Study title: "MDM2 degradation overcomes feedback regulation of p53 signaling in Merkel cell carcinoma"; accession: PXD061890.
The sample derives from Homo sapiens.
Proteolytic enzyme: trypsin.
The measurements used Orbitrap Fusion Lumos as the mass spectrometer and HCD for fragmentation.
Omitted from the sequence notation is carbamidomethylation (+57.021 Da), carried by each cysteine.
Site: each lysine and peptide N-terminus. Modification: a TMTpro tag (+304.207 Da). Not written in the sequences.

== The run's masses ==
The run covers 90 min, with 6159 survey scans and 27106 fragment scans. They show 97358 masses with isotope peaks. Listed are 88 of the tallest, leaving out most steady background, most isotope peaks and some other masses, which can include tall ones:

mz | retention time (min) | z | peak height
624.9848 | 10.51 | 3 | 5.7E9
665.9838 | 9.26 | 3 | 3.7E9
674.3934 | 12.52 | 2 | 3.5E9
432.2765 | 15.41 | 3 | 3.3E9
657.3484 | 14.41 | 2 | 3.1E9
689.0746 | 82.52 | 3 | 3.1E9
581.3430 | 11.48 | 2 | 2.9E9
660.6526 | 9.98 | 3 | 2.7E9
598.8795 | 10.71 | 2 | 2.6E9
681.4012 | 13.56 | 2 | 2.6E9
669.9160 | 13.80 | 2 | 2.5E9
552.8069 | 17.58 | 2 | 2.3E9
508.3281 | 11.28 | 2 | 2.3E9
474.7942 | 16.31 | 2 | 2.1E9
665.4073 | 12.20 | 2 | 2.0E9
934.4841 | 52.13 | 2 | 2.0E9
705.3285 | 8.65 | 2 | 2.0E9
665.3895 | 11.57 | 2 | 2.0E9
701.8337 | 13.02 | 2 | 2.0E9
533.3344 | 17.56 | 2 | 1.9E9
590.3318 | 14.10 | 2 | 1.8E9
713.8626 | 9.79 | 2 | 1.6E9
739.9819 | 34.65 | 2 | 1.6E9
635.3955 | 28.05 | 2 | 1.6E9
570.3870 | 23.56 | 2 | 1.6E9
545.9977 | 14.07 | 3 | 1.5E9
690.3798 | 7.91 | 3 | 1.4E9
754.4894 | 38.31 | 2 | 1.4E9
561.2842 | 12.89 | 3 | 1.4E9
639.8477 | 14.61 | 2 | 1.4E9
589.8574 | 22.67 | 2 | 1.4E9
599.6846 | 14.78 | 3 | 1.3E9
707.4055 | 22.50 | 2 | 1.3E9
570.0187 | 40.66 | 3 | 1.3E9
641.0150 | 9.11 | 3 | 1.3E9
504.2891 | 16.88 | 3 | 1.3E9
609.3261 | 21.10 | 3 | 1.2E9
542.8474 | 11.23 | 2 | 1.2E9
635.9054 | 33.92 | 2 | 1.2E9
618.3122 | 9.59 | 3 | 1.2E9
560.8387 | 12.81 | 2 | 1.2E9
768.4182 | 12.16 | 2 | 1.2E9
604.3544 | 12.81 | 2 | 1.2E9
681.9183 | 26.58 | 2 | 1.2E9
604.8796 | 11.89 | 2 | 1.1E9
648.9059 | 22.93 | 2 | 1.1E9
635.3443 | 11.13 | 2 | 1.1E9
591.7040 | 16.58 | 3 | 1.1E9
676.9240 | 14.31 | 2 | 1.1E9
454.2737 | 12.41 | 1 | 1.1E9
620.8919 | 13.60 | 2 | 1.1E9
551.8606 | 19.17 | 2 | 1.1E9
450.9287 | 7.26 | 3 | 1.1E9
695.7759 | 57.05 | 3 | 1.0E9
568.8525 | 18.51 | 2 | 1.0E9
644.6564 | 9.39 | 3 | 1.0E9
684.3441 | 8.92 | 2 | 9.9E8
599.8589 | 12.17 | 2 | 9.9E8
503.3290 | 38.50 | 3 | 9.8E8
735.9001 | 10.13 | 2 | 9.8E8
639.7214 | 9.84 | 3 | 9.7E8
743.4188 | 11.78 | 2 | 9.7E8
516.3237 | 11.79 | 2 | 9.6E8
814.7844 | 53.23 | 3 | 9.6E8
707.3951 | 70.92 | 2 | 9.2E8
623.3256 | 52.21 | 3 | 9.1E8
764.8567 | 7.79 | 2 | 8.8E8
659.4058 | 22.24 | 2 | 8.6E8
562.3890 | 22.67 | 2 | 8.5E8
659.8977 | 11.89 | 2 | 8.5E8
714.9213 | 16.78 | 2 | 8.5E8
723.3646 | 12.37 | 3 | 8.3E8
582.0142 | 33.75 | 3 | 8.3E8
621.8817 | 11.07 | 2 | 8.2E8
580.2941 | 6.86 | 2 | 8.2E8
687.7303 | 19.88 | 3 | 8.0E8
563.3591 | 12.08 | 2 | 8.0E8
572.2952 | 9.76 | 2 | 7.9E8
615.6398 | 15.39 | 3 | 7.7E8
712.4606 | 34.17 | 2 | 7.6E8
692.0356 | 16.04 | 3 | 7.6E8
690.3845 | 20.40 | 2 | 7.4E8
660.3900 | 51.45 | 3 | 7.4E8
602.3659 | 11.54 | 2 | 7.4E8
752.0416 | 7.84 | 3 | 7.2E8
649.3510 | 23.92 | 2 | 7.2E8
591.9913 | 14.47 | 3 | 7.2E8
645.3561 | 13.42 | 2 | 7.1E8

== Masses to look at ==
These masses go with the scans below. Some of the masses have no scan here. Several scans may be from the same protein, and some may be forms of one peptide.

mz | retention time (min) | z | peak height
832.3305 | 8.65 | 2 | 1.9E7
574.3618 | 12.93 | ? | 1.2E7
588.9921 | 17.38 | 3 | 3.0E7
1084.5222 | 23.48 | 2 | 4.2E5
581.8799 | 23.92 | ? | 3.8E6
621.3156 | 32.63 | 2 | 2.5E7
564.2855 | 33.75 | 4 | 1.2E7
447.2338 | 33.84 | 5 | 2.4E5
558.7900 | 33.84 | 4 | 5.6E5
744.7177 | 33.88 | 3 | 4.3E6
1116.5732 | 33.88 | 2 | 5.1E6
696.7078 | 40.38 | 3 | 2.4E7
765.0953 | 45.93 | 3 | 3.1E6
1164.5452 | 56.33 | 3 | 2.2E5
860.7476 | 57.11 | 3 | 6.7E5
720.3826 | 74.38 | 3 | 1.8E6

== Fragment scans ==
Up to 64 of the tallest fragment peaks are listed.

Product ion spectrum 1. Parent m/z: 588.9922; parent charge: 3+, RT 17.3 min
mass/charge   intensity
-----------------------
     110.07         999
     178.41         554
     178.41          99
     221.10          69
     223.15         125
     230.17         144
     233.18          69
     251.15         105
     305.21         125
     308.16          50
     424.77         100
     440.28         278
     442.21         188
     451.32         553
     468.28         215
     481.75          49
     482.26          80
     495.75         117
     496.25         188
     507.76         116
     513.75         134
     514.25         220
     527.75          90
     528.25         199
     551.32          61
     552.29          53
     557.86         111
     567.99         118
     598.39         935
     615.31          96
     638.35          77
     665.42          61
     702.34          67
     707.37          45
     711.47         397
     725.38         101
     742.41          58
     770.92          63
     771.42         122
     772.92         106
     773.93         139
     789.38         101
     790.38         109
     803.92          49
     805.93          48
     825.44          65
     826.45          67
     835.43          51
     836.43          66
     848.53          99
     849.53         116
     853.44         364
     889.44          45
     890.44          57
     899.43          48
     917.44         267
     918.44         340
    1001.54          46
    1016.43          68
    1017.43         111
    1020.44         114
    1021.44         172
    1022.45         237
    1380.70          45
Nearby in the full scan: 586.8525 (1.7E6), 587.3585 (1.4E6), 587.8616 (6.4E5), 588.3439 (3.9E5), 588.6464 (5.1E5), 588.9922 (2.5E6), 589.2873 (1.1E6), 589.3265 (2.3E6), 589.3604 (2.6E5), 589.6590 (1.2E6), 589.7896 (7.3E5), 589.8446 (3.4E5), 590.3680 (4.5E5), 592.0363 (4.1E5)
Peptide: YM(ox)SSQHLFK (0.99)
Protein: Brefeldin A-inhibited guanine nucleotide-exchange protein 2 (ARFGEF2, Q9Y6D5)
Explained peaks:
| m/z | ion |
|---|---|
| 451.32 | y1 |
| 598.39 | y2 |
| 711.47 | y3 |
| 848.53 | y4 |
| 424.77 | y4^2+ |
| 468.28 | b1 |
| 615.31 | b2 |
| 702.34 | b3 |
| 789.38 | b4 |
| 917.44 | b5 |
| 527.75 | b6^2+ |
| 551.32 | b2-CH4SO |
| 638.35 | b3-CH4SO |
| 725.38 | b4-CH4SO |
| 853.44 | b5-CH4SO |
| 899.43 | b5-H2O |
| 440.28 | a1 |
| 889.44 | a5 |
| 223.15 | HL-CO internal |
| 251.15 | HL internal |
| 110.07 | imm. H |
| 305.21 | whole tag |

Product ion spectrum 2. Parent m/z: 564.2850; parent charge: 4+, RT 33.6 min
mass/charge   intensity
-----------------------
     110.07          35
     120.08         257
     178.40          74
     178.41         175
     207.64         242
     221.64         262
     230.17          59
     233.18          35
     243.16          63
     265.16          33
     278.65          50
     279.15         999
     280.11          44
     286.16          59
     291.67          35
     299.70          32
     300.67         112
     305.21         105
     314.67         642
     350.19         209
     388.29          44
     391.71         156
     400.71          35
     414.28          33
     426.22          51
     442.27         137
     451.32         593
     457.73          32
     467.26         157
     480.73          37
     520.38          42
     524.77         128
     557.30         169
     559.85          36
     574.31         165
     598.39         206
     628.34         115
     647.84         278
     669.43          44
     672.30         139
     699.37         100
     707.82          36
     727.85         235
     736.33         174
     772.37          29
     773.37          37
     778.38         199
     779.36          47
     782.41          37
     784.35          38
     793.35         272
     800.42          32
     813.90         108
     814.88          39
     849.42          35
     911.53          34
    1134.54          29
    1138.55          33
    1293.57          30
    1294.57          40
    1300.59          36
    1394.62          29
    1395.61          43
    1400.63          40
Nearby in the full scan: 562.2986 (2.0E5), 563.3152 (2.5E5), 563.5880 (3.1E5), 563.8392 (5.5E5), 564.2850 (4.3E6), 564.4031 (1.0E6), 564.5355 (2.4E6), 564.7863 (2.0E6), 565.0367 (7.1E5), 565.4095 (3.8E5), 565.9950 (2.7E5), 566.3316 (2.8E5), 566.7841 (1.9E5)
Peptide: HDAATCFVDAGNAFK with a sodium ion in place of a proton (+21.982 Da); the site is not settled (0.90)
Protein: Alpha-soluble NSF attachment protein (NAPA, P54920)
Explained peaks:
| m/z | ion |
|---|---|
| 451.32 | y1 |
| 598.39 | y2 |
| 299.70 | y2^2+ |
| 669.43 | y3 |
| 911.53 | y6 |
| 524.77 | y7^2+ |
| 574.31 | y8^2+ |
| 647.84 | y9^2+ |
| 727.85 | y10^2+ |
| 778.38 | y11^2+ |
| 813.90 | y12^2+ |
| 849.42 | y13^2+ |
| 442.27 | b1 |
| 221.64 | b1^2+ |
| 557.30 | b2 |
| 279.15 | b2^2+ |
| 628.34 | b3 |
| 314.67 | b3^2+ |
| 699.37 | b4 |
| 350.19 | b4^2+ |
| 800.42 | b5 |
| 400.71 | b5^2+ |
| 480.73 | b6^2+ |
| 672.30 | b9^2+ |
| 707.82 | b10^2+ |
| 736.33 | b11^2+ |
| 793.35 | b12^2+ |
| 782.41 | b5-H2O |
| 391.71 | b5-H2O^2+ |
| 784.35 | b12-H2O^2+ |
| 414.28 | a1 |
| 110.07 | imm. H |
| 120.08 | imm. F |
| 305.21 | whole tag |

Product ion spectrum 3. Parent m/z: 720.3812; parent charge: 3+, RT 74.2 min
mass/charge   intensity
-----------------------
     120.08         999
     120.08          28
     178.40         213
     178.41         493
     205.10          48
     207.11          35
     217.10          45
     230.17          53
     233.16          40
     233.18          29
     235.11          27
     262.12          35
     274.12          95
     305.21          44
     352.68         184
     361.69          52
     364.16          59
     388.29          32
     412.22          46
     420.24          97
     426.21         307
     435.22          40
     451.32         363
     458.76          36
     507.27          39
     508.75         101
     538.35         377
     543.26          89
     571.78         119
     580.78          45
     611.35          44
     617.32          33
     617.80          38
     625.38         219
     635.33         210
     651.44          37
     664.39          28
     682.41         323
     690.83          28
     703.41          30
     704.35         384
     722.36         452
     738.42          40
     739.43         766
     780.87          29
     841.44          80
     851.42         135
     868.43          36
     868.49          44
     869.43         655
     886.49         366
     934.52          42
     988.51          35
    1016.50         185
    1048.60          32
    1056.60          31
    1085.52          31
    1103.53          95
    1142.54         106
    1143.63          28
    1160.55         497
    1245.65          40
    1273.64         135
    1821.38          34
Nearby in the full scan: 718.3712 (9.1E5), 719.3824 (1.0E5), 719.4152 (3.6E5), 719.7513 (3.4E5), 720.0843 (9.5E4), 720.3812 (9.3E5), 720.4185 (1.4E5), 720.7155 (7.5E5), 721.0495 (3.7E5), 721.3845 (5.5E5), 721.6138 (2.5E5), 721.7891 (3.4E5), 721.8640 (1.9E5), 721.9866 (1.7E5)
Peptide: N(deam)SQSFFSGLFGGSSK (0.99)
Protein: Alpha-soluble NSF attachment protein (NAPA, P54920)
Explained peaks:
| m/z | ion |
|---|---|
| 451.32 | y1 |
| 538.35 | y2 |
| 625.38 | y3 |
| 682.41 | y4 |
| 739.43 | y5 |
| 886.49 | y6 |
| 1056.60 | y8 |
| 1143.63 | y9 |
| 420.24 | b1 |
| 507.27 | b2 |
| 635.33 | b3 |
| 722.36 | b4 |
| 869.43 | b5 |
| 1016.50 | b6 |
| 1103.53 | b7 |
| 1160.55 | b8 |
| 1273.64 | b9 |
| 664.39 | y4-H2O |
| 868.49 | y6-H2O |
| 617.32 | b3-H2O |
| 704.35 | b4-H2O |
| 851.42 | b5-H2O |
| 1085.52 | b7-H2O |
| 1142.54 | b8-H2O |
| 841.44 | a5 |
| 988.51 | a6 |
| 1245.65 | a9 |
| 205.10 | FG internal |
| 207.11 | SF-CO internal |
| 217.10 | SF-H2O internal |
| 235.11 | SF internal |
| 262.12 | FGG internal |
| 120.08 | imm. F |
| 305.21 | whole tag |

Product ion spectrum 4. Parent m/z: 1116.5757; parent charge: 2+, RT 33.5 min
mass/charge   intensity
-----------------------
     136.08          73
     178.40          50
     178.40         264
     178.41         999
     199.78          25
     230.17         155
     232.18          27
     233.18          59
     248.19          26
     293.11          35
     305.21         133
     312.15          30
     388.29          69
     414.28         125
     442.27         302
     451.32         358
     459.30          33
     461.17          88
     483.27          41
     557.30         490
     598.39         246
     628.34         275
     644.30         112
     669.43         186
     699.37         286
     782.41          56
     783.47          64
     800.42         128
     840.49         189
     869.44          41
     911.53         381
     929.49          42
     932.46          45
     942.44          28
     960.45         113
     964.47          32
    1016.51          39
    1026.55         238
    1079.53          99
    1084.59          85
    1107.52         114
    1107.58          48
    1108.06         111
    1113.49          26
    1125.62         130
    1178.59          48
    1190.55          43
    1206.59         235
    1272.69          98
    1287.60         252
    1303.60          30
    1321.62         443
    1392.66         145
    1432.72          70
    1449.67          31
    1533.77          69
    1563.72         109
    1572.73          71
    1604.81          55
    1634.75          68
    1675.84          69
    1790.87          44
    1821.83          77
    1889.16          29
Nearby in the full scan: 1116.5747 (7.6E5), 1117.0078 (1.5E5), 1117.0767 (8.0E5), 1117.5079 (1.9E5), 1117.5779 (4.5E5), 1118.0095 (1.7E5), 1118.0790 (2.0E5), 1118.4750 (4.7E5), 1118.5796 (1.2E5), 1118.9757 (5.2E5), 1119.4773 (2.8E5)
Relative to scan 2, this peptide measures about 21.97 Da lighter. The peaks in common include scan 2's b2, b3, b4, b5, y1, y2, y3 and y6.
Peptide: HDAATCFVDAGNAFK (0.99)
Protein: Alpha-soluble NSF attachment protein (NAPA, P54920)
Explained peaks:
| m/z | ion |
|---|---|
| 451.32 | y1 |
| 598.39 | y2 |
| 669.43 | y3 |
| 783.47 | y4 |
| 840.49 | y5 |
| 911.53 | y6 |
| 1026.55 | y7 |
| 1125.62 | y8 |
| 1272.69 | y9 |
| 1432.72 | y10 |
| 1533.77 | y11 |
| 1604.81 | y12 |
| 1675.84 | y13 |
| 1790.87 | y14 |
| 442.27 | b1 |
| 557.30 | b2 |
| 628.34 | b3 |
| 699.37 | b4 |
| 800.42 | b5 |
| 960.45 | b6 |
| 1107.52 | b7 |
| 1206.59 | b8 |
| 1321.62 | b9 |
| 1392.66 | b10 |
| 1449.67 | b11 |
| 1563.72 | b12 |
| 1634.75 | b13 |
| 782.41 | b5-H2O |
| 942.44 | b6-H2O |
| 1303.60 | b9-H2O |
| 414.28 | a1 |
| 932.46 | a6 |
| 1079.53 | a7 |
| 1178.59 | a8 |
| 1108.06 | parent-NH3^2+ |
| 305.21 | whole tag |

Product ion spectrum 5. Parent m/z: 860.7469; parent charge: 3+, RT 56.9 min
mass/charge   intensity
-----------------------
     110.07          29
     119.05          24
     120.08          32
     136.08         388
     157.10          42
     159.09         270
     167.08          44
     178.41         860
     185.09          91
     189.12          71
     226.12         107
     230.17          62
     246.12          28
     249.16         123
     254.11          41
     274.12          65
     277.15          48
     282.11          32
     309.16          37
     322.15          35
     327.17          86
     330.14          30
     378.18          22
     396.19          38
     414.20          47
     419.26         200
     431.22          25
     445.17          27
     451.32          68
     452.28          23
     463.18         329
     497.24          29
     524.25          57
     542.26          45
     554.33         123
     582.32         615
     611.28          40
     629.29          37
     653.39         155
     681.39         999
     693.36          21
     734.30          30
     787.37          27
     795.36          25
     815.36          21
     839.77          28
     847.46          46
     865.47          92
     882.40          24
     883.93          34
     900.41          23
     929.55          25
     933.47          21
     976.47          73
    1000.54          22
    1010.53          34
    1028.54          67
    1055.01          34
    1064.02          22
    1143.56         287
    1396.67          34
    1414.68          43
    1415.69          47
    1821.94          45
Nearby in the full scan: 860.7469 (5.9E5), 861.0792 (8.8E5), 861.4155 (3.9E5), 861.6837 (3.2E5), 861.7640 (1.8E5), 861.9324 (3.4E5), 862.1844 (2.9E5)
Peptide: NYVPSYDPSSPQTSQSWYLG (0.90)
Protein: Nuclear factor 1 B-type (NFIB, O00712)
Explained peaks:
| m/z | ion |
|---|---|
| 189.12 | y2 |
| 419.26 | b1 |
| 582.32 | b2 |
| 681.39 | b3 |
| 865.47 | b5 |
| 1028.54 | b6 |
| 1143.56 | b7 |
| 1414.68 | b10 |
| 847.46 | b5-H2O |
| 1010.53 | b6-H2O |
| 1396.67 | b10-H2O |
| 554.33 | a2 |
| 653.39 | a3 |
| 1000.54 | a6 |
| 157.10 | PS-CO internal |
| 167.08 | PS-H2O internal |
| 185.09 | PS internal |
| 226.12 | PQ internal |
| 246.12 | SW-CO internal |
| 249.16 | YL-CO internal |
| 274.12 | SW internal |
| 277.15 | YL internal |
| 309.16 | PQT-H2O internal |
| 327.17 | PQT internal |
| 414.20 | SPQT internal |
| 463.18 | PSYD internal |
| 497.24 | PSSPQ internal |
| 542.26 | PQTSQ internal |
| 629.29 | PQTSQS internal |
| 136.08 | imm. Y |
| 159.09 | imm. W |
| 1415.69 | b10 M+1 |

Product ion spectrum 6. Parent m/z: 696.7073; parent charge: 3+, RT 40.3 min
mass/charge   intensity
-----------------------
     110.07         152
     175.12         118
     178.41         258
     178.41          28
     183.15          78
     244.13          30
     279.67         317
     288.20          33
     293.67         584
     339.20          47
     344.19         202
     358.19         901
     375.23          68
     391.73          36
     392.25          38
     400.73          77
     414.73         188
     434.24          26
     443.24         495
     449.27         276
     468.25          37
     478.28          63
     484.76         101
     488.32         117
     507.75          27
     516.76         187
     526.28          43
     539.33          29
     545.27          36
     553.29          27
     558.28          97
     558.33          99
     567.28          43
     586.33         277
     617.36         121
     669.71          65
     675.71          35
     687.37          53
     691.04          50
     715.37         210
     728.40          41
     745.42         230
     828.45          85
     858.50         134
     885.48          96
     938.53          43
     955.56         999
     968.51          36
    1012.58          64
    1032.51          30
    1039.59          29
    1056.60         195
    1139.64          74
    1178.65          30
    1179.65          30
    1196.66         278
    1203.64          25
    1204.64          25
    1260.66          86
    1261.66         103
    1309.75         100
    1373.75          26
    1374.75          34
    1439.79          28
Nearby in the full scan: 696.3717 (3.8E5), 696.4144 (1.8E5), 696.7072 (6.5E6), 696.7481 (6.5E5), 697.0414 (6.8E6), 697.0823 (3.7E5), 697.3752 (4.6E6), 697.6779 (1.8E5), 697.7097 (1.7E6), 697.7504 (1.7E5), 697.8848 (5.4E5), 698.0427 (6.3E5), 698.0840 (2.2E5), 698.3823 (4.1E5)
Peptide: SGHELGM(ox)TPLQELSLR (0.99)
Protein: Brefeldin A-inhibited guanine nucleotide-exchange protein 2 (ARFGEF2, Q9Y6D5)
Explained peaks:
| m/z | ion |
|---|---|
| 175.12 | y1 |
| 288.20 | y2 |
| 375.23 | y3 |
| 488.32 | y4 |
| 617.36 | y5 |
| 745.42 | y6 |
| 858.50 | y7 |
| 955.56 | y8 |
| 478.28 | y8^2+ |
| 1056.60 | y9 |
| 1203.64 | y10 |
| 1260.66 | y11 |
| 1373.75 | y12 |
| 687.37 | y12^2+ |
| 392.25 | b1 |
| 449.27 | b2 |
| 586.33 | b3 |
| 293.67 | b3^2+ |
| 715.37 | b4 |
| 358.19 | b4^2+ |
| 828.45 | b5 |
| 414.73 | b5^2+ |
| 885.48 | b6 |
| 443.24 | b6^2+ |
| 1032.51 | b7 |
| 516.76 | b7^2+ |
| 567.28 | b8^2+ |
| 728.40 | y6-NH3 |
| 938.53 | y8-NH3 |
| 1139.64 | y10-CH4SO |
| 1196.66 | y11-CH4SO |
| 1309.75 | y12-CH4SO |
| 434.24 | b6-H2O^2+ |
| 968.51 | b7-CH4SO |
| 507.75 | b7-H2O^2+ |
| 558.28 | b8-H2O^2+ |
| 558.33 | a3 |
| 691.04 | parent-NH3^3+ |
| 339.20 | PLQ internal |
| 468.25 | PLQE internal |
| 110.07 | imm. H |
| 1204.64 | y10 M+1 |
| 1261.66 | y11 M+1 |
| 1374.75 | y12 M+1 |

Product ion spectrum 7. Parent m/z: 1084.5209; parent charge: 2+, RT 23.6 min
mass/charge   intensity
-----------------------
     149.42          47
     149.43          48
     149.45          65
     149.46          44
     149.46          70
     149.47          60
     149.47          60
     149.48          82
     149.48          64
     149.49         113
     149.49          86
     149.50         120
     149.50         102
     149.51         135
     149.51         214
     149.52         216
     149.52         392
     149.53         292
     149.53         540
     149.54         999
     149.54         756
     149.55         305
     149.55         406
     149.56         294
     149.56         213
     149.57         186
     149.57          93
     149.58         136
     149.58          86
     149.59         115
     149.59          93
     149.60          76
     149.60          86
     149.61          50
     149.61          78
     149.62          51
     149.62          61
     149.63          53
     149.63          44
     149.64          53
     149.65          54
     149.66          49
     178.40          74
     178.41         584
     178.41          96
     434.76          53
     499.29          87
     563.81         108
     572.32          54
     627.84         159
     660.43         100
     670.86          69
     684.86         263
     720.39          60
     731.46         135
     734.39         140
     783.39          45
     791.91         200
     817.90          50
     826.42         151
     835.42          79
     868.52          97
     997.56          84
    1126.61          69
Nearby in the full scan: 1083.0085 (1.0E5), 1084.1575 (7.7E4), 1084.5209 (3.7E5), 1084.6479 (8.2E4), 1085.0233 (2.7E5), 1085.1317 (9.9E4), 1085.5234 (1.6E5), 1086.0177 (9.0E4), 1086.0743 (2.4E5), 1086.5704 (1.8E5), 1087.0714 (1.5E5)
Peptide: LLEAHEEQNVDSYTES (0.99)
Protein: Alpha-soluble NSF attachment protein (NAPA, P54920)
Explained peaks:
| m/z | ion |
|---|---|
| 660.43 | b3 |
| 731.46 | b4 |
| 868.52 | b5 |
| 997.56 | b6 |
| 1126.61 | b7 |
| 627.84 | b8^2+ |
| 684.86 | b9^2+ |
| 734.39 | b10^2+ |
| 791.91 | b11^2+ |
| 835.42 | b12^2+ |
| 783.39 | b11-NH3^2+ |
| 826.42 | b12-H2O^2+ |

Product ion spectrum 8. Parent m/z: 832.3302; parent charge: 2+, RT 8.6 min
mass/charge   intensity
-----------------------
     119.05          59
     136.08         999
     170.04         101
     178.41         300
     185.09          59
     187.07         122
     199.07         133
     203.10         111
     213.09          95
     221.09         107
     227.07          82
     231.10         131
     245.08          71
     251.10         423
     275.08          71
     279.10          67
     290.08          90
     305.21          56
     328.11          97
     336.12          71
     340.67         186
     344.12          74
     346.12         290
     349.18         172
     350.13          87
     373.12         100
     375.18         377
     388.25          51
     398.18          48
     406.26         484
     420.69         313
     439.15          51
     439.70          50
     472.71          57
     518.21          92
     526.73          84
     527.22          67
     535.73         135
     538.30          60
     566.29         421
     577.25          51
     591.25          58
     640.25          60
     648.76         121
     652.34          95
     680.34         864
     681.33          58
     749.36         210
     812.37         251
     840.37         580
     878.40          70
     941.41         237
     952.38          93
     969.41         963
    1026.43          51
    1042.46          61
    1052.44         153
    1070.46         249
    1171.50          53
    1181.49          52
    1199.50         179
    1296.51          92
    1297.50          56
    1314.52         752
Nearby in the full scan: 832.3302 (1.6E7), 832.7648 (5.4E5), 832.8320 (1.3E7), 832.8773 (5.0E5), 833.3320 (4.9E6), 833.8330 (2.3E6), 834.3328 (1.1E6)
Peptide: unassigned

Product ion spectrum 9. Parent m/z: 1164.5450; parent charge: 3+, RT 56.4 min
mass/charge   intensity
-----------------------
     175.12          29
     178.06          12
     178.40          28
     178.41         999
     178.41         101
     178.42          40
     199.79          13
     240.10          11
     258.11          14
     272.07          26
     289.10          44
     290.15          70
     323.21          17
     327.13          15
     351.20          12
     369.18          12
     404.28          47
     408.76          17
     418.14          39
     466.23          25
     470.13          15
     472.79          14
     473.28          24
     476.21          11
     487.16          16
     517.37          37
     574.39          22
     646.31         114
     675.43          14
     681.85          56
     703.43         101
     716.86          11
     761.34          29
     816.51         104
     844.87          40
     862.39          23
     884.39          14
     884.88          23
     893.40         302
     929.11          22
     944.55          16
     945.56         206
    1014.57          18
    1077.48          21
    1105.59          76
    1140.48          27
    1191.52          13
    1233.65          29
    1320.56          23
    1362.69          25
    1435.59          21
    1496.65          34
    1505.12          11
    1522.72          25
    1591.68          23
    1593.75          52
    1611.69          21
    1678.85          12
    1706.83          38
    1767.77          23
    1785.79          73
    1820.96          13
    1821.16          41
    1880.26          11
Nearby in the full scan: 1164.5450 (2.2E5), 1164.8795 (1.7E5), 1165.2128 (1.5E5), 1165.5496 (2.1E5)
Peptide: VLGELECQECAIPPGVDENSQTN(deam)GIADDR (0.99)
Protein: Brefeldin A-inhibited guanine nucleotide-exchange protein 2 (ARFGEF2, Q9Y6D5)
Explained peaks:
| m/z | ion |
|---|---|
| 175.12 | y1 |
| 290.15 | y2 |
| 476.21 | y4 |
| 646.31 | y6 |
| 761.34 | y7 |
| 862.39 | y8 |
| 1077.48 | y10 |
| 1191.52 | y11 |
| 1320.56 | y12 |
| 1435.59 | y13 |
| 1591.68 | y15 |
| 844.87 | y16^2+ |
| 1785.79 | y17 |
| 893.40 | y17^2+ |
| 404.28 | b1 |
| 517.37 | b2 |
| 574.39 | b3 |
| 703.43 | b4 |
| 816.51 | b5 |
| 945.56 | b6 |
| 1105.59 | b7 |
| 1233.65 | b8 |
| 1362.69 | b9 |
| 1522.72 | b10 |
| 1593.75 | b11 |
| 1706.83 | b12 |
| 1767.77 | y17-H2O |
| 884.39 | y17-H2O^2+ |
| 884.88 | y17-NH3^2+ |
| 675.43 | a4 |
| 1678.85 | a12 |
| 240.10 | QE-H2O internal |
| 258.11 | QE internal |
| 289.10 | CQ internal |
| 351.20 | PPGV internal |
| 369.18 | PGVD internal |
| 418.14 | ECQ internal |
| 466.23 | PPGVD internal |

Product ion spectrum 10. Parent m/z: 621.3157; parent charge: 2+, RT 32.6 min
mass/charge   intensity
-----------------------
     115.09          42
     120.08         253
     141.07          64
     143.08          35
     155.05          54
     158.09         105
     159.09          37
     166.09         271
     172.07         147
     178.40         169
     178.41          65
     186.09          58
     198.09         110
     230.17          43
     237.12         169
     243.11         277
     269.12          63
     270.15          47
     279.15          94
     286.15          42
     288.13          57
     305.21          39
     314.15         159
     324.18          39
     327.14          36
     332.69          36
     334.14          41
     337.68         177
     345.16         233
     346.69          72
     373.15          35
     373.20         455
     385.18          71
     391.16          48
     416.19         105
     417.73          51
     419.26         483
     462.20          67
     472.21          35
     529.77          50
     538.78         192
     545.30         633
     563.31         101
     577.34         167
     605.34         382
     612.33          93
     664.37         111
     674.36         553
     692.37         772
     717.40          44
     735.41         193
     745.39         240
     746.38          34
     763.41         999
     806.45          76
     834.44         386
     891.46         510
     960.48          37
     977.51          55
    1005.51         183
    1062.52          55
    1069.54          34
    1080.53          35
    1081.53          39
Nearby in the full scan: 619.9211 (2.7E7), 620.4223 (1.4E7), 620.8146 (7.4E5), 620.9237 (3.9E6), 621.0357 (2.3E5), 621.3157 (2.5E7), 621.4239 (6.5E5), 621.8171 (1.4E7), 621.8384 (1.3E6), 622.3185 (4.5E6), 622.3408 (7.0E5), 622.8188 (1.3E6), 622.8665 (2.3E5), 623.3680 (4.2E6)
Peptide: NWSAAGNAF (0.99)
Protein: Alpha-soluble NSF attachment protein (NAPA, P54920) (or a close relative)
Explained peaks:
| m/z | ion |
|---|---|
| 166.09 | y1 |
| 237.12 | y2 |
| 419.26 | b1 |
| 605.34 | b2 |
| 692.37 | b3 |
| 763.41 | b4 |
| 834.44 | b5 |
| 891.46 | b6 |
| 1005.51 | b7 |
| 334.14 | y3-NH3 |
| 391.16 | y4-NH3 |
| 462.20 | y5-NH3 |
| 674.36 | b3-H2O |
| 745.39 | b4-H2O |
| 746.38 | b4-NH3 |
| 577.34 | a2 |
| 664.37 | a3 |
| 735.41 | a4 |
| 806.45 | a5 |
| 977.51 | a7 |
| 115.09 | AA-CO internal |
| 143.08 | AA internal |
| 158.09 | NA-CO internal |
| 172.07 | GN internal |
| 186.09 | NA internal |
| 243.11 | AGN internal |
| 314.15 | AAGN internal |
| 327.14 | WSA-H2O internal |
| 345.16 | WSA internal |
| 416.19 | WSAA internal |
| 120.08 | imm. F |
| 159.09 | imm. W |
| 305.21 | whole tag |

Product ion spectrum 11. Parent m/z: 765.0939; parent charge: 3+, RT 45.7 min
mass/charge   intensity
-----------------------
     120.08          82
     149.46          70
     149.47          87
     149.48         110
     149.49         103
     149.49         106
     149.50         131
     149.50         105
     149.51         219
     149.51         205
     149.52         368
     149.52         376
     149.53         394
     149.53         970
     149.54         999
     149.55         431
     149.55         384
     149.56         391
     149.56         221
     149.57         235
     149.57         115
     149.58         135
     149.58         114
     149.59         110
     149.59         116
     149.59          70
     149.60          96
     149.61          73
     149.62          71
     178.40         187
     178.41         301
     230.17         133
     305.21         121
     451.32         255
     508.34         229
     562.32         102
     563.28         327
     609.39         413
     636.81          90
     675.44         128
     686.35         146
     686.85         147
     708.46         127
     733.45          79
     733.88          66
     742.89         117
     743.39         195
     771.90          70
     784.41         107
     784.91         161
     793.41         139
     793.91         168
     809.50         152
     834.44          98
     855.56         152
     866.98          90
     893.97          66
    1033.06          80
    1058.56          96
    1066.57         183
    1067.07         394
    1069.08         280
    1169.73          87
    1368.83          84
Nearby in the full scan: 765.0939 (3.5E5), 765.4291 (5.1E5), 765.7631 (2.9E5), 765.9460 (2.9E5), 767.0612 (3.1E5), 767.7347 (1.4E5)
Peptide: QEYREDFVLTVTGK (0.99)
Protein: Nuclear factor 1 B-type (NFIB, O00712)
Explained peaks:
| m/z | ion |
|---|---|
| 451.32 | y1 |
| 508.34 | y2 |
| 609.39 | y3 |
| 708.46 | y4 |
| 809.50 | y5 |
| 562.32 | b2 |
| 563.28 | b6^2+ |
| 636.81 | b7^2+ |
| 686.35 | b8^2+ |
| 742.89 | b9^2+ |
| 793.41 | b10^2+ |
| 733.88 | b9-H2O^2+ |
| 784.41 | b10-H2O^2+ |
| 120.08 | imm. F |
| 305.21 | whole tag |
| 686.85 | b8^2+ M+1 |
| 743.39 | b9^2+ M+1 |
| 784.91 | b10-H2O^2+ M+1 |
| 793.91 | b10^2+ M+1 |

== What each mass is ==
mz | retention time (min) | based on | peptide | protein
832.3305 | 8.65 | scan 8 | unassigned | -
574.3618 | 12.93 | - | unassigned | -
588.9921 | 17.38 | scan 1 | YM(ox)SSQHLFK | ARFGEF2
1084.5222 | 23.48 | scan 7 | LLEAHEEQNVDSYTES | NAPA
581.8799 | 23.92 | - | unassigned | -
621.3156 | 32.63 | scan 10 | NWSAAGNAF | NAPA (or a close relative)
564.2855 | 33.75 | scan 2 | HDAATCFVDAGNAFK and a sodium ion in place of a proton (+21.982 Da), position not fixed by the fragments | NAPA
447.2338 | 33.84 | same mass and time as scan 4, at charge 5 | HDAATCFVDAGNAFK | NAPA
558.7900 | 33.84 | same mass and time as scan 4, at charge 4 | HDAATCFVDAGNAFK | NAPA
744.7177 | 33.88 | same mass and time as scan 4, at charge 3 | HDAATCFVDAGNAFK | NAPA
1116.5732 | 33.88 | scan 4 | HDAATCFVDAGNAFK | NAPA
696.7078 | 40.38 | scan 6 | SGHELGM(ox)TPLQELSLR | ARFGEF2
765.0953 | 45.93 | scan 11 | QEYREDFVLTVTGK | NFIB
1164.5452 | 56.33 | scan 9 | VLGELECQECAIPPGVDENSQTN(deam)GIADDR | ARFGEF2
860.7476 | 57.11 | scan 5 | NYVPSYDPSSPQTSQSWYLG | NFIB
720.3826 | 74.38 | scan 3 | N(deam)SQSFFSGLFGGSSK | NAPA

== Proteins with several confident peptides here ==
- Scans 1, 6 and 9: 3 peptides of Brefeldin A-inhibited guanine nucleotide-exchange protein 2 (ARFGEF2, Q9Y6D5). These scans cover residues 316-344, 545-560 and 1605-1613 of its 1785 residues.
- Scans 2, 3, 4, 7 and 10: 4 peptides of Alpha-soluble NSF attachment protein (NAPA, P54920). These scans cover residues 23-37, 57-65, 79-93 and 247-262 of its 295 residues. 1 of the peptides could also come from a close relative.
- Scans 5 and 11: 2 peptides of Nuclear factor 1 B-type (NFIB, O00712). These scans cover residues 86-99 and 401-420 of its 420 residues.